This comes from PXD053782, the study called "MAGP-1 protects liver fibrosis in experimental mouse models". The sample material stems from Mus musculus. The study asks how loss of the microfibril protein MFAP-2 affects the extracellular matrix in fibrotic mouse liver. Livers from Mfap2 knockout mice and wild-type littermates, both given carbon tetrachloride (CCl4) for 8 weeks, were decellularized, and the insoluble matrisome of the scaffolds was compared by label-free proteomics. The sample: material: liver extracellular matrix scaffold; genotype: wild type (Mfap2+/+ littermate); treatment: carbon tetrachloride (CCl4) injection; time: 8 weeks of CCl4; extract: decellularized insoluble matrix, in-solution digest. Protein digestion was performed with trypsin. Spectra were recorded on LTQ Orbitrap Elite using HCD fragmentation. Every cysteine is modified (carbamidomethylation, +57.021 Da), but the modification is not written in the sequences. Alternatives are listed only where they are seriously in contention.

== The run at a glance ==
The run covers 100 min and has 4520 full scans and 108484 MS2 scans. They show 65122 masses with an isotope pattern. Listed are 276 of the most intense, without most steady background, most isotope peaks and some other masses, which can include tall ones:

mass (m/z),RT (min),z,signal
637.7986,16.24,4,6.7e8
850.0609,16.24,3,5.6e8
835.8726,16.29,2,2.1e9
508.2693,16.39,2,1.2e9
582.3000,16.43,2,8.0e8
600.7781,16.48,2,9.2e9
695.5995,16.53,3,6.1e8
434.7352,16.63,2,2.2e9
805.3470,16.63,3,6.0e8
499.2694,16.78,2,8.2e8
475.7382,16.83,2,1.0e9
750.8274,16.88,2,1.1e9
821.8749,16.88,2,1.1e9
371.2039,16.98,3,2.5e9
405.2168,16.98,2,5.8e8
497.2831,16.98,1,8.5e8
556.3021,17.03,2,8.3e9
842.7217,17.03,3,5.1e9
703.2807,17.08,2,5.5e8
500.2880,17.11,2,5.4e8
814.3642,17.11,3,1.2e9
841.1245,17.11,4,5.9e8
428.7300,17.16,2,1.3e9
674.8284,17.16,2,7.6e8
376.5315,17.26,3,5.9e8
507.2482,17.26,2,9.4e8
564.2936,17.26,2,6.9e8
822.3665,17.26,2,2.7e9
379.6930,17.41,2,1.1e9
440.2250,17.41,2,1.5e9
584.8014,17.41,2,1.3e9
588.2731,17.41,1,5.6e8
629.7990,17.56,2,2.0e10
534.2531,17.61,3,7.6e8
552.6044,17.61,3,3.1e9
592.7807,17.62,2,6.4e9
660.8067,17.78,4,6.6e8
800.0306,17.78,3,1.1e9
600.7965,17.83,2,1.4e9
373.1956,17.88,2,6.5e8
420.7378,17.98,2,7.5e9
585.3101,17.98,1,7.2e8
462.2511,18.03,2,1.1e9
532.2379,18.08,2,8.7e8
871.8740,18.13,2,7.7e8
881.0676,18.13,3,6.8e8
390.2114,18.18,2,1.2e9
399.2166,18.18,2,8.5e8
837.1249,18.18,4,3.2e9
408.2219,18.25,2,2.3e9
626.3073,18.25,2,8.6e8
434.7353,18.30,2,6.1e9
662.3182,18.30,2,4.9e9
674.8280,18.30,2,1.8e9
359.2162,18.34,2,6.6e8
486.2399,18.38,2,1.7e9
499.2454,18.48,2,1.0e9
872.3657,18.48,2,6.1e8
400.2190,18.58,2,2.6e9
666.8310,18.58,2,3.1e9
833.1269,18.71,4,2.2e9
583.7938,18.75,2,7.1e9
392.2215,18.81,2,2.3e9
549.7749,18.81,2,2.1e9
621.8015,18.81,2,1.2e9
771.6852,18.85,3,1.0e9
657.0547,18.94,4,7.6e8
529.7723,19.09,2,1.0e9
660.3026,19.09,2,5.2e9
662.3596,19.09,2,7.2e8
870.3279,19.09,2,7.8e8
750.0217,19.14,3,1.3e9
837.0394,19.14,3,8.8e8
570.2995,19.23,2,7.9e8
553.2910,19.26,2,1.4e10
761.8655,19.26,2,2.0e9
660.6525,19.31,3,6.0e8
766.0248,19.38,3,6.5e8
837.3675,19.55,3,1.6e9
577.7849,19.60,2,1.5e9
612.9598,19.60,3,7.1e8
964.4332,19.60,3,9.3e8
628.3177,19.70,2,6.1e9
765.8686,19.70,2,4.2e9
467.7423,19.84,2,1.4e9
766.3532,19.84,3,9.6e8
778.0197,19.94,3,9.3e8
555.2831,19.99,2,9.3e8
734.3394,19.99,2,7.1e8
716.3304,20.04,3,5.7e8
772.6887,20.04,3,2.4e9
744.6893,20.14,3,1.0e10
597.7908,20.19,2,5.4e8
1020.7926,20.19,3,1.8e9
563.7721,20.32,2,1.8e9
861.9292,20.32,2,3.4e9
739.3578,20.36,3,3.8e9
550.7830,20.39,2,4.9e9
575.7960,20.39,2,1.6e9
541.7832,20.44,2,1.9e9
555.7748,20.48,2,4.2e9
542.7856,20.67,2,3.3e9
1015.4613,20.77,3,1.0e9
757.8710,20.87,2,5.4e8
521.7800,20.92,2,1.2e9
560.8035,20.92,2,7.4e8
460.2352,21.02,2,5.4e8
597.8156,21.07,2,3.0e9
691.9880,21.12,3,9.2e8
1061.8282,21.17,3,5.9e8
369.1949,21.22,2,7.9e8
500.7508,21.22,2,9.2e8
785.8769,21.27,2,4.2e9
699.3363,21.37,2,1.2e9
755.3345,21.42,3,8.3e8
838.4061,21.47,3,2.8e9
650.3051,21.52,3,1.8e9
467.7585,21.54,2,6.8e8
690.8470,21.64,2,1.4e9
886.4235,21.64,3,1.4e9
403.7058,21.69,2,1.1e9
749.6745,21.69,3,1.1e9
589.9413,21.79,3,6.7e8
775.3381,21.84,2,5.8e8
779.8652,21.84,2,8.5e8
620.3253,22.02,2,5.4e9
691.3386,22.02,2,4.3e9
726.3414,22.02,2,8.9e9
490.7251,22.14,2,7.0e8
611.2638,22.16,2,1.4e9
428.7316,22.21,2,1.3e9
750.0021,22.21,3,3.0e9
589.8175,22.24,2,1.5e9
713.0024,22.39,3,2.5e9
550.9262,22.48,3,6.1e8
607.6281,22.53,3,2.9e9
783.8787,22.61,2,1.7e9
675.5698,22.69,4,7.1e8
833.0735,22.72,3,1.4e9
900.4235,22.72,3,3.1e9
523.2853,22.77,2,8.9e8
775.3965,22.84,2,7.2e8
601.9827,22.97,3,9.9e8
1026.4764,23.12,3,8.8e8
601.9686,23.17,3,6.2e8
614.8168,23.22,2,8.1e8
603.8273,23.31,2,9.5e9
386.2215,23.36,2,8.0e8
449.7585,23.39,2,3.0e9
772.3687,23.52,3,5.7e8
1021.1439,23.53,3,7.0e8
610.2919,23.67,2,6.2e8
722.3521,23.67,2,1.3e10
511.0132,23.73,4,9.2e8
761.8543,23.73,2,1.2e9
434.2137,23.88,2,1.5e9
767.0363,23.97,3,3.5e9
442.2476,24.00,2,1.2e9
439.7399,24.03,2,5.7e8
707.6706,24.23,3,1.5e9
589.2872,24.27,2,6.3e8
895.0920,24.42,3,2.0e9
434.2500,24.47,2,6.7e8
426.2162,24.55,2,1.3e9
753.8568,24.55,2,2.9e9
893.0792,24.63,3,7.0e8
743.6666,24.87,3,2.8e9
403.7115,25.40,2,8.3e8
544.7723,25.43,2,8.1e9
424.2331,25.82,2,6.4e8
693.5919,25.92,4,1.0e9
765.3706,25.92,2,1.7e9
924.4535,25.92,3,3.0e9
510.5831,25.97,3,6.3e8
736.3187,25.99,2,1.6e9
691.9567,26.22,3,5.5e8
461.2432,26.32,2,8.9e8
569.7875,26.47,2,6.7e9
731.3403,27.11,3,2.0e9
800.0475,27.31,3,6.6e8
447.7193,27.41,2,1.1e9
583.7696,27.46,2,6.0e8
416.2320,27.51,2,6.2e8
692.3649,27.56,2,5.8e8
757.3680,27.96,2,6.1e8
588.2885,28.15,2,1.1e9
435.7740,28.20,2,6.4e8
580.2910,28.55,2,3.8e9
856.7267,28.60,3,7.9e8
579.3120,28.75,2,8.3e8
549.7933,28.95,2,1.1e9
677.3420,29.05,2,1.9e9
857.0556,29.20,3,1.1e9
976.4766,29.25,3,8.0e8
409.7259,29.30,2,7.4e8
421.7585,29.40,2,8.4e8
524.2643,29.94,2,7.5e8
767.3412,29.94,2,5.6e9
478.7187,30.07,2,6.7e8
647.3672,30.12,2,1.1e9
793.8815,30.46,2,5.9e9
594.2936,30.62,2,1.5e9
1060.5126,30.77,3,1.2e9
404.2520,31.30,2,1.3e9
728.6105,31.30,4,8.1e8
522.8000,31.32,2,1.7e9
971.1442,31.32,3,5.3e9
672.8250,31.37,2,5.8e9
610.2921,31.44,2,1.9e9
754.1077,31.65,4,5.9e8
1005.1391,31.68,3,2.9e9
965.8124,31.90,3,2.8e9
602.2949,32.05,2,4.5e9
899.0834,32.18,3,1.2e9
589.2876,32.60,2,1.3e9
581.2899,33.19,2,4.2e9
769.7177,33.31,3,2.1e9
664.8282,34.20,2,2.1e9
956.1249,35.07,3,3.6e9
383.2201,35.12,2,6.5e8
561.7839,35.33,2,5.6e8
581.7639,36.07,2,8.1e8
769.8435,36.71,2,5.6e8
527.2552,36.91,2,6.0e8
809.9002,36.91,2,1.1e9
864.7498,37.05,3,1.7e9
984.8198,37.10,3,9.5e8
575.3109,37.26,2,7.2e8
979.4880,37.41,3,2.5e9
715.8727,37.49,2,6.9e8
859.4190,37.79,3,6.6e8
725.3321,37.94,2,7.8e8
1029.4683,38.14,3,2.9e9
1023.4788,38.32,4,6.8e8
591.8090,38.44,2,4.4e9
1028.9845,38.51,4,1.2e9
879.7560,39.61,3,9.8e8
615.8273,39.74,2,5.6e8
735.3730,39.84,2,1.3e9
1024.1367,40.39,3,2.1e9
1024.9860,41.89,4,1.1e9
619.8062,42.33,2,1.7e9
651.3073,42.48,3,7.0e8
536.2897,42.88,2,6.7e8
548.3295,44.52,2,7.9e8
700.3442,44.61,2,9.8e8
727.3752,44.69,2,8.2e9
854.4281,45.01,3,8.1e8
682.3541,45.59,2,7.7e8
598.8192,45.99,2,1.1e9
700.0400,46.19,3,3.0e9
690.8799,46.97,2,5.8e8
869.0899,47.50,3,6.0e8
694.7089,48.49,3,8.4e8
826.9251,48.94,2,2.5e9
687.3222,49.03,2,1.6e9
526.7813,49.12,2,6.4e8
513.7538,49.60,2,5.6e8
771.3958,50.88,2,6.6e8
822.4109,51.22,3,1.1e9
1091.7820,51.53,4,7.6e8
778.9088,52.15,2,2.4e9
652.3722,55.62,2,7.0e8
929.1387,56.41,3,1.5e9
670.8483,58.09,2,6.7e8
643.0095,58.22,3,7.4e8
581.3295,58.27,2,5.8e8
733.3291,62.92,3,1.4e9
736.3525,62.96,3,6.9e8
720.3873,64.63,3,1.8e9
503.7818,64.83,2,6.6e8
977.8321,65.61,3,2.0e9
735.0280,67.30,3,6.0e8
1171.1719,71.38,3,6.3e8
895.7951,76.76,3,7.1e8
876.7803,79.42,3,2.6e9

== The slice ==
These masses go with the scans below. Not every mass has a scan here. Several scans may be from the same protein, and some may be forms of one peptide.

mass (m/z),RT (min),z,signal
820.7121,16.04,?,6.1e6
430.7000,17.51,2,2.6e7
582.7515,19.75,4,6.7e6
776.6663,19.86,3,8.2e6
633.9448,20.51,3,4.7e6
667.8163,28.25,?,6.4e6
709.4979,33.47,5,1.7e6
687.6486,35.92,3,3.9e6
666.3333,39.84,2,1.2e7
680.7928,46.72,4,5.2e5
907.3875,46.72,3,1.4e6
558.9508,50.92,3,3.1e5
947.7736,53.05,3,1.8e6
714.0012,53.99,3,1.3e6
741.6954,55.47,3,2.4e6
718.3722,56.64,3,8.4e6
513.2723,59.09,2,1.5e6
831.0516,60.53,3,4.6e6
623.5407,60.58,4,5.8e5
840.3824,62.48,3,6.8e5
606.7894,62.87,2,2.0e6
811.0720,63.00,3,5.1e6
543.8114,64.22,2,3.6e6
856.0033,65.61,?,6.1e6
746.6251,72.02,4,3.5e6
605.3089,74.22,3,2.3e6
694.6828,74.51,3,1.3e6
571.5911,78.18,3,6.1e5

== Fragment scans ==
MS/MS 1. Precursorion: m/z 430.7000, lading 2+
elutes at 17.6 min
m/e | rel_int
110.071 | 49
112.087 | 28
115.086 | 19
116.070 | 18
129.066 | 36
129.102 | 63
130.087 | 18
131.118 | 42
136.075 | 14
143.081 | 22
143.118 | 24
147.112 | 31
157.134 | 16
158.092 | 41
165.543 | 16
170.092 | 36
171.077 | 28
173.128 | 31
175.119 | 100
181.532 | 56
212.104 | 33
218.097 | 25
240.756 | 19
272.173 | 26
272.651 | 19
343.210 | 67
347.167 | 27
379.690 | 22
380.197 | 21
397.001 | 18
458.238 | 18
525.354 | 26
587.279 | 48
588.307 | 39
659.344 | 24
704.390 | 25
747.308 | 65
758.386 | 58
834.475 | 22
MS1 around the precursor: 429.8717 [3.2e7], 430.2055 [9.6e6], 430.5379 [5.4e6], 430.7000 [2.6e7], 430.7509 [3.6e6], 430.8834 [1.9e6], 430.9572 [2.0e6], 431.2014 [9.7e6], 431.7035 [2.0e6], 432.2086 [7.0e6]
Candidate: LCEDAPR 0.99
Peak assignments: 112.087 (Imm-R-17), 158.092 (y1-17), 175.119 (y1), 272.173 (y2), 343.210 (y3), 458.238 (y4), 587.279 (y5), 747.308 (y6)

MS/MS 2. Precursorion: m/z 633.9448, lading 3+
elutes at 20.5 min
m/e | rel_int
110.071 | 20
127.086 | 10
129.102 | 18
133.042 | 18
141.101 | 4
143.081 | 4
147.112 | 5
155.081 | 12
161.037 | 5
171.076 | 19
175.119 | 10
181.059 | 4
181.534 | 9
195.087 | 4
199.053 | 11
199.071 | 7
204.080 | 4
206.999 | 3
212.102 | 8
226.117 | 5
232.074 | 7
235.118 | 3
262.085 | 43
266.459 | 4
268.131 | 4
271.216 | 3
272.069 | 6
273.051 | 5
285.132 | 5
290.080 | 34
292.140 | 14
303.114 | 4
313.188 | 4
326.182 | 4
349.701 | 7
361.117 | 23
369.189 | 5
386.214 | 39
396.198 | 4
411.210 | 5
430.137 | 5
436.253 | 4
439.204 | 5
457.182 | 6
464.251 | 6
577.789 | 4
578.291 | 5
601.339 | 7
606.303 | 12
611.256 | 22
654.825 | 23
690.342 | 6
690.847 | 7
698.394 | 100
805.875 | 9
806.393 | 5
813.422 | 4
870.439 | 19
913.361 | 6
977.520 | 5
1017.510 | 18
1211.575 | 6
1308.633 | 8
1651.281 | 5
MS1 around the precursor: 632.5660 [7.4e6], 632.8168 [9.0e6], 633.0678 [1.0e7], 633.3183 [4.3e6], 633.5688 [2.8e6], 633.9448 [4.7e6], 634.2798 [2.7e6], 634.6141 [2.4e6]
Candidate: CEACAPGHFGDPSKPGGR 0.99
Peak assignments: 110.071 (Imm-H), 127.086 (int(PG-28)), 133.042 (a1), 155.081 (int(PG)), 175.119 (y1), 195.087 (int(GH)), 204.080 (int(AC-28)), 212.102 (int(PGG)), 226.117 (int(APG)), 232.074 (int(AC)), 262.085 (a2), 272.069 (b2-18), 285.132 (int(HF)), 290.080 (b2), 292.140 (int(PGH)), 303.114 (int(ACA)), 313.188 (int(PSK)), 349.701 (y7^2+), 361.117 (b3), 369.189 (y4-17), 386.214 (y4), 439.204 (int(PGHF)), 457.182 (int(HFGD)), 577.789 (y11^2+), 578.291 (y11^2+ isotope), 601.339 (y6), 606.303 (y12^2+), 611.256 (int(PGHFGD)), 654.825 (y13^2+), 690.342 (y14^2+), 690.847 (y14^2+ isotope), 698.394 (y7), 805.875 (y16^2+), 813.422 (y8), 870.439 (y9), 1017.510 (y10), 1211.575 (y12), 1308.633 (y13)

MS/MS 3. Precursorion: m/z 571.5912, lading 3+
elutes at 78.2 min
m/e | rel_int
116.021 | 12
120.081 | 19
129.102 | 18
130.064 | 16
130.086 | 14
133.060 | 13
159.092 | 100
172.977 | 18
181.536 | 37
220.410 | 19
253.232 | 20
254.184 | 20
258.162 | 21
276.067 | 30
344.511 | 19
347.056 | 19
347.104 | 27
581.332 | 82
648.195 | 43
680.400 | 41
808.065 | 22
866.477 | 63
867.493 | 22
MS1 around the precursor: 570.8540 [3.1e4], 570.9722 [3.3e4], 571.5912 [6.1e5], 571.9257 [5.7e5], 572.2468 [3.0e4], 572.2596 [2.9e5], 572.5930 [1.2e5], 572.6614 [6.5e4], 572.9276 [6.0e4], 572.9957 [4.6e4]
Candidate: DCGEDAAQWVSSFLK 0.90
Peak assignments: 120.081 (Imm-F), 129.102 (y1-18), 130.086 (y1-17), 159.092 (Imm-W), 276.067 (b2), 347.104 (int(CGE)), 581.332 (y5), 648.195 (b6), 680.400 (y6), 866.477 (y7)

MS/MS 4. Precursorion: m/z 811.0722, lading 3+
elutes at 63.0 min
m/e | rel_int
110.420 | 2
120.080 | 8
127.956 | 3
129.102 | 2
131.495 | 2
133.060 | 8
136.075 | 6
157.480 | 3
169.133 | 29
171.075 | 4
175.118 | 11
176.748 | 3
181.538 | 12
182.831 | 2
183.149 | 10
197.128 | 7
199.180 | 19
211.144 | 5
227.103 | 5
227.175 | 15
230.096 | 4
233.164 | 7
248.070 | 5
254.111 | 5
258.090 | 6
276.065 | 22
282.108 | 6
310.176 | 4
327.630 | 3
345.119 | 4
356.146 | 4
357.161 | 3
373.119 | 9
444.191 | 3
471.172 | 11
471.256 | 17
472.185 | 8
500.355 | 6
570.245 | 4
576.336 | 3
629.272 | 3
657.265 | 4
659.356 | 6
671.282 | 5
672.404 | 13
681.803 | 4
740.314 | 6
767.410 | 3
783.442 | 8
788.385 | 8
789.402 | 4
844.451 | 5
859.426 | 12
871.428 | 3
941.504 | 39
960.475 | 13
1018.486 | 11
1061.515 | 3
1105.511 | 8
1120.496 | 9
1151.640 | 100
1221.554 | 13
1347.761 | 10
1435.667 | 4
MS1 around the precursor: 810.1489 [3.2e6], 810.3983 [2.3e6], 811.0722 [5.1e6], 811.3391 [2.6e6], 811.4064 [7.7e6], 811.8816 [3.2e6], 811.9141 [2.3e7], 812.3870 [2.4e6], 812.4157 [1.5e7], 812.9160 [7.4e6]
Candidate: IIISPEEN(+0.98)VTLTCTAENQLER 0.90
Peak assignments: 175.118 (y1), 199.180 (a2), 227.175 (b2), 659.356 (y5), 788.385 (y6), 859.426 (y7), 960.475 (y8), 1120.496 (y9), 1221.554 (y10), 1435.667 (y12)

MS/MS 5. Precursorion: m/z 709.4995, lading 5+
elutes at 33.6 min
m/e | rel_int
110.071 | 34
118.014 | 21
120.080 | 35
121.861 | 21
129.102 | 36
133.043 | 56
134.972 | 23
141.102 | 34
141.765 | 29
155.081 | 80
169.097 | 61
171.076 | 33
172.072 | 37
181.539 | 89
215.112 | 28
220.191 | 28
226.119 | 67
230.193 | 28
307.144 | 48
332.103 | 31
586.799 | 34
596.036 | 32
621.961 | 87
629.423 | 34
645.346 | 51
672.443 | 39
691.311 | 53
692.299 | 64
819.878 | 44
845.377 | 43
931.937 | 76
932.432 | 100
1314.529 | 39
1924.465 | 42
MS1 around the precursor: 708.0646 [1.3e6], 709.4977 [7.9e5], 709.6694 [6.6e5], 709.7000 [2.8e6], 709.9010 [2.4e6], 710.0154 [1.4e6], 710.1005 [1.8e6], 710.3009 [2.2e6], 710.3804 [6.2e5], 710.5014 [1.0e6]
Candidate: GNCFCYGHASQCAPAPGAPAHAEGMVHGACICK 0.60
Peak assignments: 110.071 (Imm-H), 120.080 (Imm-F), 129.102 (y1-18), 133.043 (Imm-C(cam)), 172.072 (b2), 307.144 (y2), 332.103 (b3), 845.377 (y7)

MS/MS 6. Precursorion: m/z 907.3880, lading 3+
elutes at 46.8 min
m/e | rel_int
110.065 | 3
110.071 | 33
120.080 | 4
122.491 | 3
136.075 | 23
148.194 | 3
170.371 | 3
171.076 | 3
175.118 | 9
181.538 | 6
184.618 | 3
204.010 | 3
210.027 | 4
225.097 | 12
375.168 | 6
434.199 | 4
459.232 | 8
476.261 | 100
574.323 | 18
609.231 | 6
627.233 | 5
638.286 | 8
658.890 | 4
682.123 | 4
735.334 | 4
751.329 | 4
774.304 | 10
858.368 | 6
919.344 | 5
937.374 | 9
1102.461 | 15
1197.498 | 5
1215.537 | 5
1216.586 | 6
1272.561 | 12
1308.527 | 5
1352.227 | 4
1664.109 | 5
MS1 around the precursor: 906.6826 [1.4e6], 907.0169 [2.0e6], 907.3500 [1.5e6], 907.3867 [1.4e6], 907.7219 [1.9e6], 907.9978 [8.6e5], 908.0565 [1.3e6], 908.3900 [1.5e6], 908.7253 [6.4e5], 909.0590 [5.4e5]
Candidate: HSGTEDFYPYNHGISYTCDPGFR 0.99
Peak assignments: 110.071 (Imm-H), 120.080 (Imm-F), 136.075 (Imm-Y), 175.118 (y1), 225.097 (b2), 375.168 (int(PYN)), 459.232 (y4-17), 476.261 (y4), 609.231 (b6-18), 627.233 (b6), 751.329 (y6), 774.304 (b7), 919.344 (b8-18), 937.374 (b8), 1102.461 (y9), 1197.498 (b10), 1215.537 (y10), 1272.561 (y11)

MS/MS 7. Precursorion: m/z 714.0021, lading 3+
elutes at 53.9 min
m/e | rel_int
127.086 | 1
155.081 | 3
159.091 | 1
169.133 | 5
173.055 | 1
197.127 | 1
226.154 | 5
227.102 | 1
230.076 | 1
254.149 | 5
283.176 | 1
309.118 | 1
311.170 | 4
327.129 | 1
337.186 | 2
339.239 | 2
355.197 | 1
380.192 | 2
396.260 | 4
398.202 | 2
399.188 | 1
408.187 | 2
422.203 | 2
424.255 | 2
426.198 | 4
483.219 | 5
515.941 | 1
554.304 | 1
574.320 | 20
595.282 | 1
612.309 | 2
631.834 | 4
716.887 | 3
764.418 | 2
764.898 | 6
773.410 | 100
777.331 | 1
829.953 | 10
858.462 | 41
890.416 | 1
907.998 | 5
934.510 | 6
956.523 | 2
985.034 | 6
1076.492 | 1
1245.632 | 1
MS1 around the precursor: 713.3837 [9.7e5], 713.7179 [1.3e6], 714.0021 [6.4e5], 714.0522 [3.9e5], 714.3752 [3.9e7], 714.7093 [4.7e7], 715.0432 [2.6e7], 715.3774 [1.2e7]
Candidate: ALSSYGGGSGNIWLDNVNCR 0.60
Peak assignments: 159.091 (Imm-W), 254.149 (b3-18), 595.282 (y9^2+), 777.331 (y6), 890.416 (y7), 1076.492 (y8)

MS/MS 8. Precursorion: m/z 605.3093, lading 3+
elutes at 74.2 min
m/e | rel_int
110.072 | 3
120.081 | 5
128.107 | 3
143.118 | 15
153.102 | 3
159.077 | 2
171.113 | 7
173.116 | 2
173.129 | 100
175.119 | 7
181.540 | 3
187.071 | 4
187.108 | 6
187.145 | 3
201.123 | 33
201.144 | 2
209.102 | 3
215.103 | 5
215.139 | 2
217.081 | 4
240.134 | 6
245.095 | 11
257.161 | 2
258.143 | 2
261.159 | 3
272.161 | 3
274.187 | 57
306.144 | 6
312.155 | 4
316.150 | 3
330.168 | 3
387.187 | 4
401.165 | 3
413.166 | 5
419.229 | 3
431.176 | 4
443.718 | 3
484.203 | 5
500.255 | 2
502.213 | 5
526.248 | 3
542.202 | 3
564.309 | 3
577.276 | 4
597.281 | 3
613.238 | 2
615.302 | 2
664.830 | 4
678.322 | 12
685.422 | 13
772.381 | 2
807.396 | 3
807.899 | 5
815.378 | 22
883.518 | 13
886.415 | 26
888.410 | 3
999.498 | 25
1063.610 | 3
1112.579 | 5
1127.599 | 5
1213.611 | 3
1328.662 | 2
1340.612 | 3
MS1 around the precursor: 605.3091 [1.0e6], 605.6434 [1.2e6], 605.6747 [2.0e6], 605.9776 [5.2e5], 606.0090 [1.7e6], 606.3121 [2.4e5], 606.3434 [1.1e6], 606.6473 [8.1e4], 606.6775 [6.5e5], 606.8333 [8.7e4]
Candidate: SLADVDTILAHTMGDVR 0.99
Peak assignments: 110.072 (Imm-H), 159.077 (int(AD-28)), 173.129 (a2), 175.119 (y1), 187.071 (int(AD)), 187.108 (int(DV-28)), 187.145 (int(TI-28)), 201.123 (b2), 209.102 (int(AH)), 215.103 (int(DV)), 215.139 (int(TI)), 217.081 (int(DT)), 257.161 (y2-17), 272.161 (b3), 274.187 (y2), 312.155 (int(DTI-18)), 316.150 (int(VDT)), 330.168 (int(DTI)), 387.187 (b4), 401.165 (int(ADVD)), 431.176 (int(DVDT)), 443.718 (y8^2+), 500.255 (y9^2+), 577.276 (y5), 664.830 (y12^2+), 678.322 (y6), 807.396 (y15^2+), 807.899 (y15^2+ isotope), 815.378 (y7), 886.415 (y8), 999.498 (y9), 1112.579 (y10), 1328.662 (y12)

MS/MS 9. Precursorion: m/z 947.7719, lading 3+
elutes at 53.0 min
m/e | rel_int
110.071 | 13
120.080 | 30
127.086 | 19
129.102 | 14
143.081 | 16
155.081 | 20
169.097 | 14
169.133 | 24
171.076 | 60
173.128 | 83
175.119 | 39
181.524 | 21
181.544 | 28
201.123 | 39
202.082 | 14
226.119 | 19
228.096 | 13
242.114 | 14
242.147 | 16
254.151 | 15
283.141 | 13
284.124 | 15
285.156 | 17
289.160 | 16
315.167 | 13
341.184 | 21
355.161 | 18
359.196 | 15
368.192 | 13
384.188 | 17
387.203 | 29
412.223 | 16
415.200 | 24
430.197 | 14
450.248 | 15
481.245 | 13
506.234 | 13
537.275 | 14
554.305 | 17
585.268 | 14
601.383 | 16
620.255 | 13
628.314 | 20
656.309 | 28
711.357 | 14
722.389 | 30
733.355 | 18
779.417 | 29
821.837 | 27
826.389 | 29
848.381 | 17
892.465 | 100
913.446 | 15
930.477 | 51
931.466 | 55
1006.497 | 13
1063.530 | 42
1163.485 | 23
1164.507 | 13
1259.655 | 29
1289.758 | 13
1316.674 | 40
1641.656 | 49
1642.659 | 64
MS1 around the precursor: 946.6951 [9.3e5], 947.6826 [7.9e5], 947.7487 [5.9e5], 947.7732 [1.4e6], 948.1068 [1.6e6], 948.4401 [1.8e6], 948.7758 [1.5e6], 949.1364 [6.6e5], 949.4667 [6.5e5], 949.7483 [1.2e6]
Candidate: TVNSLN(+0.98)VSAISIPEHDEADDISDENR 0.90
Peak assignments: 110.071 (Imm-H), 173.128 (a2), 175.119 (y1), 201.123 (b2), 289.160 (y2), 315.167 (b3), 384.188 (b4-18), 620.255 (y5), 711.357 (b7-18), 733.355 (y6), 848.381 (y7), 1163.485 (y10), 1641.656 (y14), 1642.659 (y14 isotope)

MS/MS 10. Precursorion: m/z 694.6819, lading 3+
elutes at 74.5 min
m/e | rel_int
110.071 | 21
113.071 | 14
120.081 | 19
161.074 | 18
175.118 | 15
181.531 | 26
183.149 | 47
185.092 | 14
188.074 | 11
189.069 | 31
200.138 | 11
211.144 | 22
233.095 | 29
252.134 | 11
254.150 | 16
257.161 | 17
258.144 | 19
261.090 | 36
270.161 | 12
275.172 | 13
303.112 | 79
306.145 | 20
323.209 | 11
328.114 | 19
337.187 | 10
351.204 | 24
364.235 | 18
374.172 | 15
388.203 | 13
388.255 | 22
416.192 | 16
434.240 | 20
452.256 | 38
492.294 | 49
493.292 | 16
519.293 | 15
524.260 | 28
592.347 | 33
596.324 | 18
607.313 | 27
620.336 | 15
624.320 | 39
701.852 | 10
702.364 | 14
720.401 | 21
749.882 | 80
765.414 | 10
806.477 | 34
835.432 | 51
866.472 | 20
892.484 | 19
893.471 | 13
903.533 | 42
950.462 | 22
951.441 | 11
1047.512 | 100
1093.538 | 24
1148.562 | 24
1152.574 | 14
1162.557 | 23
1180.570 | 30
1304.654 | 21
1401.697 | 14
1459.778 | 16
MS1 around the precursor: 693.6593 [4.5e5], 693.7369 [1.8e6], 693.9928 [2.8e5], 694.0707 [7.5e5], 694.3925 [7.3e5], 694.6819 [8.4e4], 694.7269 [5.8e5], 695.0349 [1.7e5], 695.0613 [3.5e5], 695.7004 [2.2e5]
Candidate: GMNLPAPPGVTPDDLDAFVR 0.99
Peak assignments: 120.081 (Imm-F), 161.074 (a2), 175.118 (y1), 183.149 (int(LP-28)), 189.069 (b2), 211.144 (int(LP)), 252.134 (int(PPG)), 254.150 (int(PGV)), 257.161 (y2-17), 258.144 (int(GVT)), 303.112 (b3), 328.114 (int(PDD)), 351.204 (int(PPGV)), 388.203 (a4), 416.192 (b4), 492.294 (y4), 519.293 (int(PAPPGV)), 524.260 (y9^2+), 607.313 (y5), 624.320 (y11^2+), 720.401 (y6), 749.882 (y14^2+), 835.432 (y7), 950.462 (y8), 1047.512 (y9), 1148.562 (y10), 1304.654 (y12), 1401.697 (y13)
Probably mixed in: MELLHPLGSDSPITGFLQK, charge 3, m/z 695.03; its peaks: 261.090 (b2), 275.172 (y2), 374.172 (b3), 388.255 (y3), 592.347 (y5), 806.477 (y7), 903.533 (y8), 1093.538 (b10), 1180.570 (b11), 1459.778 (y14)

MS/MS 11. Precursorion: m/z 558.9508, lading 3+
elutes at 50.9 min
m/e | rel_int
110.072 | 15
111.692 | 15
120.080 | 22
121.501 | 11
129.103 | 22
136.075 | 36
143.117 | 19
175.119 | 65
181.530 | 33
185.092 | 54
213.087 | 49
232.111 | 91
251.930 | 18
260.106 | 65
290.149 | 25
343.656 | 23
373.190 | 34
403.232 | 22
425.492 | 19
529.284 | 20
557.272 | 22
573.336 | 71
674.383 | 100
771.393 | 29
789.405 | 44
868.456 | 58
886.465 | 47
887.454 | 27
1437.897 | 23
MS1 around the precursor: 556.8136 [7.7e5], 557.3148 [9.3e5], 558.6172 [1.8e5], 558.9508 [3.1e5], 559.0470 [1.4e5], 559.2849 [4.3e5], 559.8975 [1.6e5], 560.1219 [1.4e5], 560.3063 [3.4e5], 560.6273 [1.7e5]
Candidate: CVLTTVDPDTGIIDR 0.99
Peak assignments: 175.119 (y1), 185.092 (int(DP-28)), 213.087 (int(DP)), 232.111 (a2), 260.106 (b2), 290.149 (y2), 373.190 (b3), 403.232 (y3), 557.272 (b5-18), 573.336 (y5), 674.383 (y6), 771.393 (y7-18), 789.405 (y7), 868.456 (y8-18), 886.465 (y8)

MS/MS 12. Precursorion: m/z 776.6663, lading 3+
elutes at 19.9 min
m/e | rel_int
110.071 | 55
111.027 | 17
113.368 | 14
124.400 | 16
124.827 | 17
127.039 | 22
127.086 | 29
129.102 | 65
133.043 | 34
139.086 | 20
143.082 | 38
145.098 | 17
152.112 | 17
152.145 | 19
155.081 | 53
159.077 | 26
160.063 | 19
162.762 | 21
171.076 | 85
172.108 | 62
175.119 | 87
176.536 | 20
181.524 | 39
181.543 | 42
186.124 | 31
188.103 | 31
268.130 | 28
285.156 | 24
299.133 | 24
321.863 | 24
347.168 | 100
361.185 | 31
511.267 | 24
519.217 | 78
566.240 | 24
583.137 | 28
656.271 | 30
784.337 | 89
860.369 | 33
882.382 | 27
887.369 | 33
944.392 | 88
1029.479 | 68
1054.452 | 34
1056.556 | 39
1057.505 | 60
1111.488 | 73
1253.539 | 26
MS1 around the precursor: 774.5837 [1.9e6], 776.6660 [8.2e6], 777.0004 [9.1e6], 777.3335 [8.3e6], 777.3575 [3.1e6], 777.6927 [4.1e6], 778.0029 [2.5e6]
Candidate: GREPASCEGLCGGGGVGAHGDGDR 0.90
Peak assignments: 110.071 (Imm-H), 133.043 (Imm-C(cam)), 175.119 (y1), 285.156 (int(GVGA)), 347.168 (y3), 511.267 (b5), 519.217 (y5), 656.271 (y6), 784.337 (y8), 887.369 (b8), 944.392 (b9), 1111.488 (y13)

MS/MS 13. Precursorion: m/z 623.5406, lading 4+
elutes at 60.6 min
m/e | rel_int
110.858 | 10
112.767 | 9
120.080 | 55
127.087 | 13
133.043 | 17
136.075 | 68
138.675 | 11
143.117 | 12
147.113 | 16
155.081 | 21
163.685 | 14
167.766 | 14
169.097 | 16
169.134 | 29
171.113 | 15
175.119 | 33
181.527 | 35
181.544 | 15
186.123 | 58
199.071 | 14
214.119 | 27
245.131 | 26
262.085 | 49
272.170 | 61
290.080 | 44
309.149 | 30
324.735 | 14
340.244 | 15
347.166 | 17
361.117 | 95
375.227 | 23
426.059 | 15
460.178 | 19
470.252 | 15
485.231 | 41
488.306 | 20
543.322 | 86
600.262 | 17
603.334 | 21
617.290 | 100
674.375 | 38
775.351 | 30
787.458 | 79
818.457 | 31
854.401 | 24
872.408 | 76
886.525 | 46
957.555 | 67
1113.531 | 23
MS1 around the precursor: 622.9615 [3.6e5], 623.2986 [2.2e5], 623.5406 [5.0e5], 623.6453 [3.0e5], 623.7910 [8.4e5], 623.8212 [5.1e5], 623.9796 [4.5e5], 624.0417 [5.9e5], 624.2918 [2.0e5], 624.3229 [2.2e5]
Candidate: NVMSAFGLTDDQVSGPPSAPTEDR 0.90
Peak assignments: 120.080 (Imm-F), 175.119 (y1), 186.123 (a2), 214.119 (b2), 309.149 (y5^2+), 485.231 (y9^2+), 600.262 (y5-17), 617.290 (y5), 775.351 (y7), 854.401 (y8-18), 872.408 (y8), 1113.531 (y11)
Probably mixed in: CEAVIADILDK, charge 2, m/z 623.82; its peaks: 147.113 (y1), 290.080 (b2), 361.117 (b3), 375.227 (y3), 488.306 (y4), 603.334 (y5), 674.375 (y6), 787.458 (y7), 886.525 (y8)

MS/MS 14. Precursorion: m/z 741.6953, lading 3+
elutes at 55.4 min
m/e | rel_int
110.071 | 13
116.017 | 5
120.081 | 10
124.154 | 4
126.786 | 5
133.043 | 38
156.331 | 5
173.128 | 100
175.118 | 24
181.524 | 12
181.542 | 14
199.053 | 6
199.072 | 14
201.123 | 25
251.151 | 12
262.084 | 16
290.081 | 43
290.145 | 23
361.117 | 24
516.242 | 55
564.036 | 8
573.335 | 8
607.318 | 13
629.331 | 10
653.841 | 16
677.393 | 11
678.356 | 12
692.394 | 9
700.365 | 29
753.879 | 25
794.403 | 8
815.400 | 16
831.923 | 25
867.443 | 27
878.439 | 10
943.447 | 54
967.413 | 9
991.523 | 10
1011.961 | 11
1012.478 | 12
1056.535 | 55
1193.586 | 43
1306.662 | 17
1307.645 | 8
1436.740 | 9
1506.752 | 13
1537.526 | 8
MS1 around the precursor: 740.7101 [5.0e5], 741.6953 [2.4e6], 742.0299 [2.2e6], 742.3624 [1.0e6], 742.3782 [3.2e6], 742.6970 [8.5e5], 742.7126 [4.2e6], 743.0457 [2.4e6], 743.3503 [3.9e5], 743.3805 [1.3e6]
Candidate: SICEAGVAELHIQDALPEDR 0.99
Peak assignments: 110.071 (Imm-H), 133.043 (Imm-C(cam)), 173.128 (a2), 175.118 (y1), 201.123 (b2), 251.151 (int(LH)), 262.084 (int(CE-28)), 290.081 (int(CE)), 290.145 (y2), 361.117 (int(CEA)), 516.242 (y4), 629.331 (y5), 653.841 (y11^2+), 700.365 (y6), 753.879 (y13^2+), 794.403 (y14-18^2+), 831.923 (y15^2+), 867.443 (y16^2+), 943.447 (y8), 1012.478 (b10-18), 1056.535 (y9), 1193.586 (y10), 1306.662 (y11), 1506.752 (y13)

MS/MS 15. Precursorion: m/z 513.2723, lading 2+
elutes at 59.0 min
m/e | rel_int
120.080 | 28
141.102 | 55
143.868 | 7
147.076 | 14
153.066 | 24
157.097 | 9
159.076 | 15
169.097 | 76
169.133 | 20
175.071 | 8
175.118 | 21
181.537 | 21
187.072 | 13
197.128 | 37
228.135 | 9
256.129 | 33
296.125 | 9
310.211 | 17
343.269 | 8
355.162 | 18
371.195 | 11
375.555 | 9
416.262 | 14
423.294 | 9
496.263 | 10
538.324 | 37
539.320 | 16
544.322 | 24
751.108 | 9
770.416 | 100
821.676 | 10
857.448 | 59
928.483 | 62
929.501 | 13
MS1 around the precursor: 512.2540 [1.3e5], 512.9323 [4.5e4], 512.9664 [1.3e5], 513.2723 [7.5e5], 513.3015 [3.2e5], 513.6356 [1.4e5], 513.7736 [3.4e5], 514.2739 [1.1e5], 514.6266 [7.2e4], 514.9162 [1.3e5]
Candidate: PASPEQIQR 0.99
Peak assignments: 141.102 (a2), 159.076 (int(AS)), 169.097 (b2), 175.118 (y1), 228.135 (a3), 256.129 (b3), 355.162 (int(PEQ)), 371.195 (int(EQI)), 416.262 (y3), 544.322 (y4), 770.416 (y6), 857.448 (y7), 928.483 (y8)

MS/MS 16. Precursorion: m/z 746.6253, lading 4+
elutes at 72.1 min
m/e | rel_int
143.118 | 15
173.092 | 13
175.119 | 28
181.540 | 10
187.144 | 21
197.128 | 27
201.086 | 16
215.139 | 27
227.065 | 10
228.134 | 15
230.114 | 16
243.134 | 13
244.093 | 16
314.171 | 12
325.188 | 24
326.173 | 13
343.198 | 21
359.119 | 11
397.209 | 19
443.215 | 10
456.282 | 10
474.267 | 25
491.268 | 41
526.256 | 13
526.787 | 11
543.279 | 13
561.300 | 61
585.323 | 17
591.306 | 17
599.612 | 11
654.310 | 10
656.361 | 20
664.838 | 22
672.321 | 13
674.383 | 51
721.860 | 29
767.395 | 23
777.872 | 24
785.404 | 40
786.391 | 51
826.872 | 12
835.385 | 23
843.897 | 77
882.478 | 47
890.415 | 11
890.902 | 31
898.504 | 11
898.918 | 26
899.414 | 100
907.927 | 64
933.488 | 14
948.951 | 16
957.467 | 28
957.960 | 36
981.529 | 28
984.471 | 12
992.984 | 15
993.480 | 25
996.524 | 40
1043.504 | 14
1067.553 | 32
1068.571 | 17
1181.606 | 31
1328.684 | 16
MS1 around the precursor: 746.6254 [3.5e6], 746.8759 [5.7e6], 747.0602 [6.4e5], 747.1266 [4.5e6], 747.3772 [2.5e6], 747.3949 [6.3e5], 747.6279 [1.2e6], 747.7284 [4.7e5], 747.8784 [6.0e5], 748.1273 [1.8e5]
Candidate: LTQLEAELTAVQDENFNANHALSGLER 0.99
Peak assignments: 173.092 (int(TA)), 175.119 (y1), 187.144 (a2), 197.128 (b2-18), 201.086 (int(EA)), 215.139 (b2), 228.134 (int(VQ)), 230.114 (int(TQ)), 243.134 (int(LE)), 244.093 (int(QD)), 314.171 (int(LEA)), 325.188 (b3-18), 326.173 (b3-17), 343.198 (b3), 359.119 (int(DEN)), 443.215 (int(LEAE)), 456.282 (b4), 474.267 (y4), 561.300 (y5), 585.323 (b5), 591.306 (y11^2+), 656.361 (b6), 664.838 (y12^2+), 674.383 (y6), 721.860 (y13^2+), 767.395 (b7-18), 777.872 (y14-17^2+), 785.404 (b7), 786.391 (y14^2+), 835.385 (y15-17^2+), 843.897 (y15^2+), 882.478 (y8), 898.918 (y16-18^2+), 899.414 (y16-17^2+), 907.927 (y16^2+), 948.951 (y17-17^2+), 957.467 (y17^2+), 957.960 (y17^2+ isotope), 981.529 (b9-18), 984.471 (y18-17^2+), 992.984 (y18^2+), 993.480 (y18^2+ isotope), 996.524 (y9), 1043.504 (y19^2+), 1067.553 (y10), 1181.606 (y11), 1328.684 (y12)

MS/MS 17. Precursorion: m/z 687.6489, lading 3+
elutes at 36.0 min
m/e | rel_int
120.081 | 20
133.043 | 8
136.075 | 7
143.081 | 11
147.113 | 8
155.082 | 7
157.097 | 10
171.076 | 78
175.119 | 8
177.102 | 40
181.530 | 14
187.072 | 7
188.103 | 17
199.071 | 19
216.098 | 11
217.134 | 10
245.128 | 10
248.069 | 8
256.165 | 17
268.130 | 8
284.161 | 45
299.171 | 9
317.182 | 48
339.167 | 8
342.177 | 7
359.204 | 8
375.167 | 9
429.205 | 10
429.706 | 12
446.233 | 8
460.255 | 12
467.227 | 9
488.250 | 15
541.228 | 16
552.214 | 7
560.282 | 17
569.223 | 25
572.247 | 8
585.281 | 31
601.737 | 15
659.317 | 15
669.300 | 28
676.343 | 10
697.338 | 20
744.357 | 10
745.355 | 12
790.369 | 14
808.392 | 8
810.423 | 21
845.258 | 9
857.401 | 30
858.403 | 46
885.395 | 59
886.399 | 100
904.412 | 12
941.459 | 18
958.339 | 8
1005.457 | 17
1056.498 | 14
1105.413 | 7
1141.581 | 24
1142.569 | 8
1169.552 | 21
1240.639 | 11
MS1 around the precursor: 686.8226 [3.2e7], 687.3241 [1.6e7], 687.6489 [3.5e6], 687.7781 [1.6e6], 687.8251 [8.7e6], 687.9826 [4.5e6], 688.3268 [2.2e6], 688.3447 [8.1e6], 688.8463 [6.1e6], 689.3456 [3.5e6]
Candidate: VGECSCQVSLMLHNSPSR 0.99
Peak assignments: 133.043 (Imm-C(cam)), 157.097 (b2), 175.119 (y1), 245.128 (y2-17), 268.130 (b3-18), 342.177 (y3-17), 359.204 (y3), 429.205 (y4-17), 446.233 (y4), 560.282 (y5), 676.343 (y12-17^2+), 697.338 (y6), 808.392 (y14^2+), 810.423 (y7), 941.459 (y8), 1141.581 (y10), 1240.639 (y11)

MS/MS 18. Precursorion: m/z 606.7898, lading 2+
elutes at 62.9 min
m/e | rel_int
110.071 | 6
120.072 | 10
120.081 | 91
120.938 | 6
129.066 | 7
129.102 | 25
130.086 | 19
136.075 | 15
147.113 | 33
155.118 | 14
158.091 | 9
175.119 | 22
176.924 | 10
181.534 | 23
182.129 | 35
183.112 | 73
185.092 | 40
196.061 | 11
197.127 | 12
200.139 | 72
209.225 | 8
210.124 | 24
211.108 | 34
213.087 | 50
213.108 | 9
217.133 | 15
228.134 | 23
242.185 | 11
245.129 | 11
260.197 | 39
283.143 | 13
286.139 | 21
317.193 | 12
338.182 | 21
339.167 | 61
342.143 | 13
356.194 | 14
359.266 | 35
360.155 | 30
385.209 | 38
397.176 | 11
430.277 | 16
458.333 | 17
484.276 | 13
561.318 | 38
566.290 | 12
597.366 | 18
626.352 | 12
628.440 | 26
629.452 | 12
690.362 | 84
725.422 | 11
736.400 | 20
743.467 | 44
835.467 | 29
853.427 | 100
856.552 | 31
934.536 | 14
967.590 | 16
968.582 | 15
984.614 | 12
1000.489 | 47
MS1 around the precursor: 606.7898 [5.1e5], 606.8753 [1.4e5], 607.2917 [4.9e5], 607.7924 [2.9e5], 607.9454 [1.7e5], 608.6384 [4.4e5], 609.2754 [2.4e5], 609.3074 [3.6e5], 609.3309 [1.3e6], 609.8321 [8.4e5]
Candidate: DPFYEMLAAR 0.99
Peak assignments: 120.081 (Imm-F), 136.075 (Imm-Y), 158.091 (y1-17), 175.119 (y1), 185.092 (a2), 213.087 (b2), 317.193 (y3), 342.143 (b3-18), 360.155 (b3), 430.277 (y4), 561.318 (y5), 690.362 (y6), 853.427 (y7), 1000.489 (y8)
Probably mixed in: QVQIDGLVVLK, charge 2, m/z 606.37; its peaks: 147.113 (y1), 228.134 (b2), 260.197 (y2), 356.194 (b3), 359.266 (y3), 458.333 (y4), 628.440 (y6), 743.467 (y7), 856.552 (y8), 984.614 (y9)

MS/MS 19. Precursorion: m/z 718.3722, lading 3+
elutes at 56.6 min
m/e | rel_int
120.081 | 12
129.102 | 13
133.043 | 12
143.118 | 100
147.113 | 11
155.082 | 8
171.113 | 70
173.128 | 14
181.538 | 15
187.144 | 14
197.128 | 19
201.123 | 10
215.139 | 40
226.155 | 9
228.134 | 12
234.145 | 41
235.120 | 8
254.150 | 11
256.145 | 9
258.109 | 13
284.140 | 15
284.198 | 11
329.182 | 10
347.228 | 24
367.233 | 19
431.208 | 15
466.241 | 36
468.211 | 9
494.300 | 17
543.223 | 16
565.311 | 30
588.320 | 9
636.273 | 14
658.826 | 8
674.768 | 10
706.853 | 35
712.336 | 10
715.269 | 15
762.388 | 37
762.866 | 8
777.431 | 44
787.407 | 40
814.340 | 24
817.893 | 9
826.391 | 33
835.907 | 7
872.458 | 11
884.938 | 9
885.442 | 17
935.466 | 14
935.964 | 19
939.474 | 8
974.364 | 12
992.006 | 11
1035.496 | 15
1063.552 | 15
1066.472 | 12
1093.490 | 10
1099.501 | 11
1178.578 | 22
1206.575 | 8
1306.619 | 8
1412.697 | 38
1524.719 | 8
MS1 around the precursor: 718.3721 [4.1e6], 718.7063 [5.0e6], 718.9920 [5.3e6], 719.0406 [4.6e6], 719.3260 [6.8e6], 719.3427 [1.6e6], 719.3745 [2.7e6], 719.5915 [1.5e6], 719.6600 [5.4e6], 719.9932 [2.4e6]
Candidate: AVLTVQEPHDGTQPWFISK 0.99
Peak assignments: 120.081 (Imm-F), 129.102 (y1-18), 143.118 (a2), 147.113 (y1), 171.113 (b2), 173.128 (int(TV-28)), 187.144 (int(LT-28)), 197.128 (int(LT-18)), 201.123 (int(TV)), 215.139 (int(LT)), 228.134 (int(VQ)), 234.145 (y2), 235.120 (int(PH)), 256.145 (int(PW-28)), 258.109 (int(QE)), 284.140 (int(PW)), 284.198 (b3), 329.182 (int(TVQ)), 347.228 (y3), 367.233 (b4-18), 431.208 (int(PWF)), 494.300 (y4), 636.273 (int(PHDGTQ)), 706.853 (y12^2+), 762.866 (y13-17^2+), 777.431 (y6), 826.391 (y14-18^2+), 884.938 (y15^2+), 885.442 (y15^2+ isotope), 935.466 (y16^2+), 935.964 (y16^2+ isotope), 992.006 (y17^2+), 1063.552 (y9), 1178.578 (y10), 1412.697 (y12), 1524.719 (y13-17)

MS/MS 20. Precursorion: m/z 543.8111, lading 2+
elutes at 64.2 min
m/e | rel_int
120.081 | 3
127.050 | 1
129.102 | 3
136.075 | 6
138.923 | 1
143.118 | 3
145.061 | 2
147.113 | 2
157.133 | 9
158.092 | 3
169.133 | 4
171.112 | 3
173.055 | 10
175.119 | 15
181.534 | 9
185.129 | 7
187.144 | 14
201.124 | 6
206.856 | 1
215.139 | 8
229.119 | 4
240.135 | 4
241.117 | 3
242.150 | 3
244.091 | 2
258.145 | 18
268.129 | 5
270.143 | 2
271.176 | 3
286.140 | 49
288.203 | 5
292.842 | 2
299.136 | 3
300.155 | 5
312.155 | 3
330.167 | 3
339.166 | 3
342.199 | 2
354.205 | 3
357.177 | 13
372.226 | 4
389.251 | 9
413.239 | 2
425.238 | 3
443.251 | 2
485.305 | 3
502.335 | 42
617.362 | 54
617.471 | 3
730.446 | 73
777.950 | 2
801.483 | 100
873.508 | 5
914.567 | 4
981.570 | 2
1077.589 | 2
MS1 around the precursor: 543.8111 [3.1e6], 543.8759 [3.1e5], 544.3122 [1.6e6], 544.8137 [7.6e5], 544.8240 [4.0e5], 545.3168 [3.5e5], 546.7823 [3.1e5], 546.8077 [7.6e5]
Candidate: DGLALN(+0.98)LTLR 0.99
Peak assignments: 143.118 (int(GL-28)), 145.061 (a2), 157.133 (int(LA-28)), 158.092 (y1-17), 171.112 (int(GL)), 173.055 (b2), 175.119 (y1), 185.129 (int(LA)), 187.144 (int(LT-28)), 201.124 (int(LN(+0.98)-28)), 215.139 (int(LT)), 229.119 (int(LN(+0.98))), 242.150 (int(GLA)), 258.145 (a3), 268.129 (b3-18), 271.176 (y2-17), 286.140 (b3), 288.203 (y2), 300.155 (int(ALN(+0.98))), 312.155 (int(N(+0.98)LT-18)), 330.167 (int(N(+0.98)LT)), 339.166 (b4-18), 357.177 (b4), 372.226 (y3-17), 389.251 (y3), 413.239 (int(LALN(+0.98))), 443.251 (int(LN(+0.98)LT)), 485.305 (y4-17), 502.335 (y4), 617.362 (y5), 730.446 (y6), 801.483 (y7), 914.567 (y8)

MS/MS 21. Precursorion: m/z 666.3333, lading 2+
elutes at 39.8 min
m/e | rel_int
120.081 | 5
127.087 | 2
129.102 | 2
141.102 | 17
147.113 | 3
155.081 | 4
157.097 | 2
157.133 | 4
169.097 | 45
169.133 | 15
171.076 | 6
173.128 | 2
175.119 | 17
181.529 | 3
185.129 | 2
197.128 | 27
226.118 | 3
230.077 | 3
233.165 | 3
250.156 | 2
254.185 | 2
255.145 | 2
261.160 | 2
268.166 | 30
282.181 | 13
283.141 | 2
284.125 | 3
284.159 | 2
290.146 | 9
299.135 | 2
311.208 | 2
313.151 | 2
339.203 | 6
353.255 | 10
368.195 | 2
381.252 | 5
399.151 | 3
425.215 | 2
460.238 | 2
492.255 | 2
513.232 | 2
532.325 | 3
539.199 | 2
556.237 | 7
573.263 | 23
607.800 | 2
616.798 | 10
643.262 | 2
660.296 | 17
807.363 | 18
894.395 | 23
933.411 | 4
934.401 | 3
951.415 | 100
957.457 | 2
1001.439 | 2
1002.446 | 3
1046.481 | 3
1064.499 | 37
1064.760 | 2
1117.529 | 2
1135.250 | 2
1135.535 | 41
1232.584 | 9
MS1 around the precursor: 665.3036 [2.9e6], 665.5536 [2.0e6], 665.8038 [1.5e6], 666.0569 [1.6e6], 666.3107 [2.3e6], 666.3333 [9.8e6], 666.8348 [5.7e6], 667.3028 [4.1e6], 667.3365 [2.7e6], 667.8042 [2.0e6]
Candidate: VPAIGSFSPGEDR 0.99
Peak assignments: 120.081 (Imm-F), 127.087 (int(PG-28)), 141.102 (int(PA-28)), 155.081 (int(PG)), 157.133 (int(AI-28)), 169.097 (int(PA)), 169.133 (a2), 175.119 (y1), 185.129 (int(AI)), 197.128 (b2), 250.156 (b3-18), 268.166 (b3), 282.181 (int(PAI)), 284.125 (int(PGE)), 290.146 (y2), 339.203 (int(PAIG)), 353.255 (a4), 381.252 (b4), 399.151 (int(PGED)), 556.237 (y5-17), 573.263 (y5), 616.798 (y12^2+), 643.262 (y6-17), 660.296 (y6), 807.363 (y7), 894.395 (y8), 933.411 (y9-18), 951.415 (y9), 1046.481 (y10-18), 1064.499 (y10), 1117.529 (y11-18), 1135.535 (y11), 1232.584 (y12)

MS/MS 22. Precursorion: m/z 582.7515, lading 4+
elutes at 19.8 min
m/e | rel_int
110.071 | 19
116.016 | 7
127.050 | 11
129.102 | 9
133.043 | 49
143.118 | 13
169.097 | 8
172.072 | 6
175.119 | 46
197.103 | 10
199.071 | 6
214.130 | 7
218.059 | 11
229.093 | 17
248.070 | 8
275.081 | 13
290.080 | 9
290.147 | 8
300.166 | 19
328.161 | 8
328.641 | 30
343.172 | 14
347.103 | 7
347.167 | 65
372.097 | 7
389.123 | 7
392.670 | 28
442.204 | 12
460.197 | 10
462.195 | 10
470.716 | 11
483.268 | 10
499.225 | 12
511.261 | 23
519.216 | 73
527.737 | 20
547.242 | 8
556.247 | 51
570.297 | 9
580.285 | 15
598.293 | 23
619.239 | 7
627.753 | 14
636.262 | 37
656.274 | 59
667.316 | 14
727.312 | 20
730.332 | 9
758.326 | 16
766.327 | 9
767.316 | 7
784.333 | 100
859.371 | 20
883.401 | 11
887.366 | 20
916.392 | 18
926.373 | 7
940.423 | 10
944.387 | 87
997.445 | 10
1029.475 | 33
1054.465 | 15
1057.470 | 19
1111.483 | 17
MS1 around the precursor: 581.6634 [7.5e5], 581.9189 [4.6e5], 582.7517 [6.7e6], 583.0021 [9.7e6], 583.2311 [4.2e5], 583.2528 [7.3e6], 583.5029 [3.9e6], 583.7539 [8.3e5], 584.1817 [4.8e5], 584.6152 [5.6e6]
Same neutral mass as scan 12, at another charge and at about the same time. Shared peaks include scan 12's b8, b9, y1, y3, y5, y6, y8 and y13.
Candidate: GREPASCEGLCGGGGVGAHGDGDR 0.99
Peak assignments: 110.071 (Imm-H), 133.043 (Imm-C(cam)), 169.097 (int(PA)), 172.072 (int(GGG)), 175.119 (y1), 197.103 (b2-17), 214.130 (b2), 218.059 (int(CG)), 229.093 (int(GGGG)), 248.070 (int(SC)), 275.081 (int(CGG)), 290.080 (int(CE)), 290.147 (y2), 328.641 (y6^2+), 343.172 (b3), 347.103 (int(CEG)), 347.167 (y3), 392.670 (y8^2+), 442.204 (y9^2+), 462.195 (y4), 470.716 (y10^2+), 483.268 (a5), 499.225 (y11^2+), 511.261 (b5), 519.216 (y5), 527.737 (y12^2+), 547.242 (y13-18^2+), 556.247 (y13^2+), 570.297 (a6), 580.285 (b6-18), 598.293 (b6), 627.753 (y14-17^2+), 636.262 (y14^2+), 656.274 (y6), 727.312 (y7), 730.332 (a7), 758.326 (b7), 766.327 (y8-18), 784.333 (y8), 859.371 (a8), 883.401 (y9), 887.366 (b8), 916.392 (a9), 926.373 (b9-18), 940.423 (y10), 944.387 (b9), 997.445 (y11), 1029.475 (a10), 1054.465 (y12), 1057.470 (b10), 1111.483 (y13)

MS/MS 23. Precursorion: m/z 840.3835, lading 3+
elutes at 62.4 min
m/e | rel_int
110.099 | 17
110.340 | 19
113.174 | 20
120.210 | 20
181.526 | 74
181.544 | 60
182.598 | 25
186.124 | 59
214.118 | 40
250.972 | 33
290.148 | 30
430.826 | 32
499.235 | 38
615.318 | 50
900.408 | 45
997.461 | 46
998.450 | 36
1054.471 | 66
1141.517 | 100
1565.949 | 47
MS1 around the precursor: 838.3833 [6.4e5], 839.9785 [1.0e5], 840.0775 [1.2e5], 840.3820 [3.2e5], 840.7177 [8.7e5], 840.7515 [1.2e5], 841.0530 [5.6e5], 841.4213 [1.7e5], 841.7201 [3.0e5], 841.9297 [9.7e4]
Candidate: NVMSAFGLTDDQVSGPPS(+27.99)APTEDR 0.30 / NVMSAFGLTDDQVSGPPSAPT(+27.99)EDR 0.05
Peak assignments, assuming the first: 186.124 (a2), 214.118 (b2), 290.148 (y2), 499.235 (y9^2+), 900.408 (y8), 997.461 (y9), 1141.517 (y11)

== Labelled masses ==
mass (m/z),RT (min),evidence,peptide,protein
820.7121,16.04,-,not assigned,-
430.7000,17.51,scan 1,LCEDAPR,Mylk
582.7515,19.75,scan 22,GREPASCEGLCGGGGVGAHGDGDR,Mylk
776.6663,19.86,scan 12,GREPASCEGLCGGGGVGAHGDGDR,Mylk
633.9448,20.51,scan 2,CEACAPGHFGDPSKPGGR,Lamb2
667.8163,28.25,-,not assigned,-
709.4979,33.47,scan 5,GNCFCYGHASQCAPAPGAPAHAEGMVHGACICK (uncertain),"Lamb2, if the peptide is right"
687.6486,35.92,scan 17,VGECSCQVSLMLHNSPSR,Mylk
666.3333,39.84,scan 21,VPAIGSFSPGEDR,Mylk
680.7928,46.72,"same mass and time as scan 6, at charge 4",HSGTEDFYPYNHGISYTCDPGFR,C4bpa
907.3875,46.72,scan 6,HSGTEDFYPYNHGISYTCDPGFR,C4bpa
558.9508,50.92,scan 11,CVLTTVDPDTGIIDR,Mtarc2
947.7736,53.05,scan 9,TVNSLN(+0.98)VSAISIPEHDEADDISDENR,Alcam
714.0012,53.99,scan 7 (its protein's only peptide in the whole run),ALSSYGGGSGNIWLDNVNCR (uncertain),"Marco, if the peptide is right (rests on one peptide)"
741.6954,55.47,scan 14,SICEAGVAELHIQDALPEDR,Mylk
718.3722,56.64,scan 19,AVLTVQEPHDGTQPWFISK,Mylk
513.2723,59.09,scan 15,PASPEQIQR,Lamb2
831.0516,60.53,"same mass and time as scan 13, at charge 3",NVMSAFGLTDDQVSGPPSAPTEDR,Tfg
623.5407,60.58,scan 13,NVMSAFGLTDDQVSGPPSAPTEDR,Tfg
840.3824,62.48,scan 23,NVMSAFGLTDDQVSGPPS(+27.99)APTEDR (only a guess),"Tfg, if the peptide is right"
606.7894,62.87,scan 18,DPFYEMLAAR,Cyth1 (or a close relative)
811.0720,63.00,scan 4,IIISPEEN(+0.98)VTLTCTAENQLER,Alcam
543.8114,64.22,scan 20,DGLALN(+0.98)LTLR,Lamb2
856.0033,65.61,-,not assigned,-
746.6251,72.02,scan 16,LTQLEAELTAVQDENFNANHALSGLER,Lamb2
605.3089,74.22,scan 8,SLADVDTILAHTMGDVR,Lamb2
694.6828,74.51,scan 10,GMNLPAPPGVTPDDLDAFVR,Cc2d1b
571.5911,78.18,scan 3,DCGEDAAQWVSSFLK,Mtarc1

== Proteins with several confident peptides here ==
- Scans 1, 12, 14, 17, 19, 21 and 22: 6 peptides of Myosin light chain kinase, smooth muscle (Mylk, Q6PDN3). These scans cover residues 314-320, 348-360, 547-566, 696-714, 788-805 and 810-833 of its 1941 residues.
- Scans 2, 8, 15, 16 and 20: 5 peptides of Laminin subunit beta-2 (Lamb2, Q61292). These scans cover residues 966-983, 1277-1313, 1547-1555 and 1566-1582 of its 1799 residues. Scan 5 may belong here too.
- Scans 4 and 9: 2 peptides of CD166 antigen (Alcam, Q61490). These scans cover residues 473-519 of its 583 residues.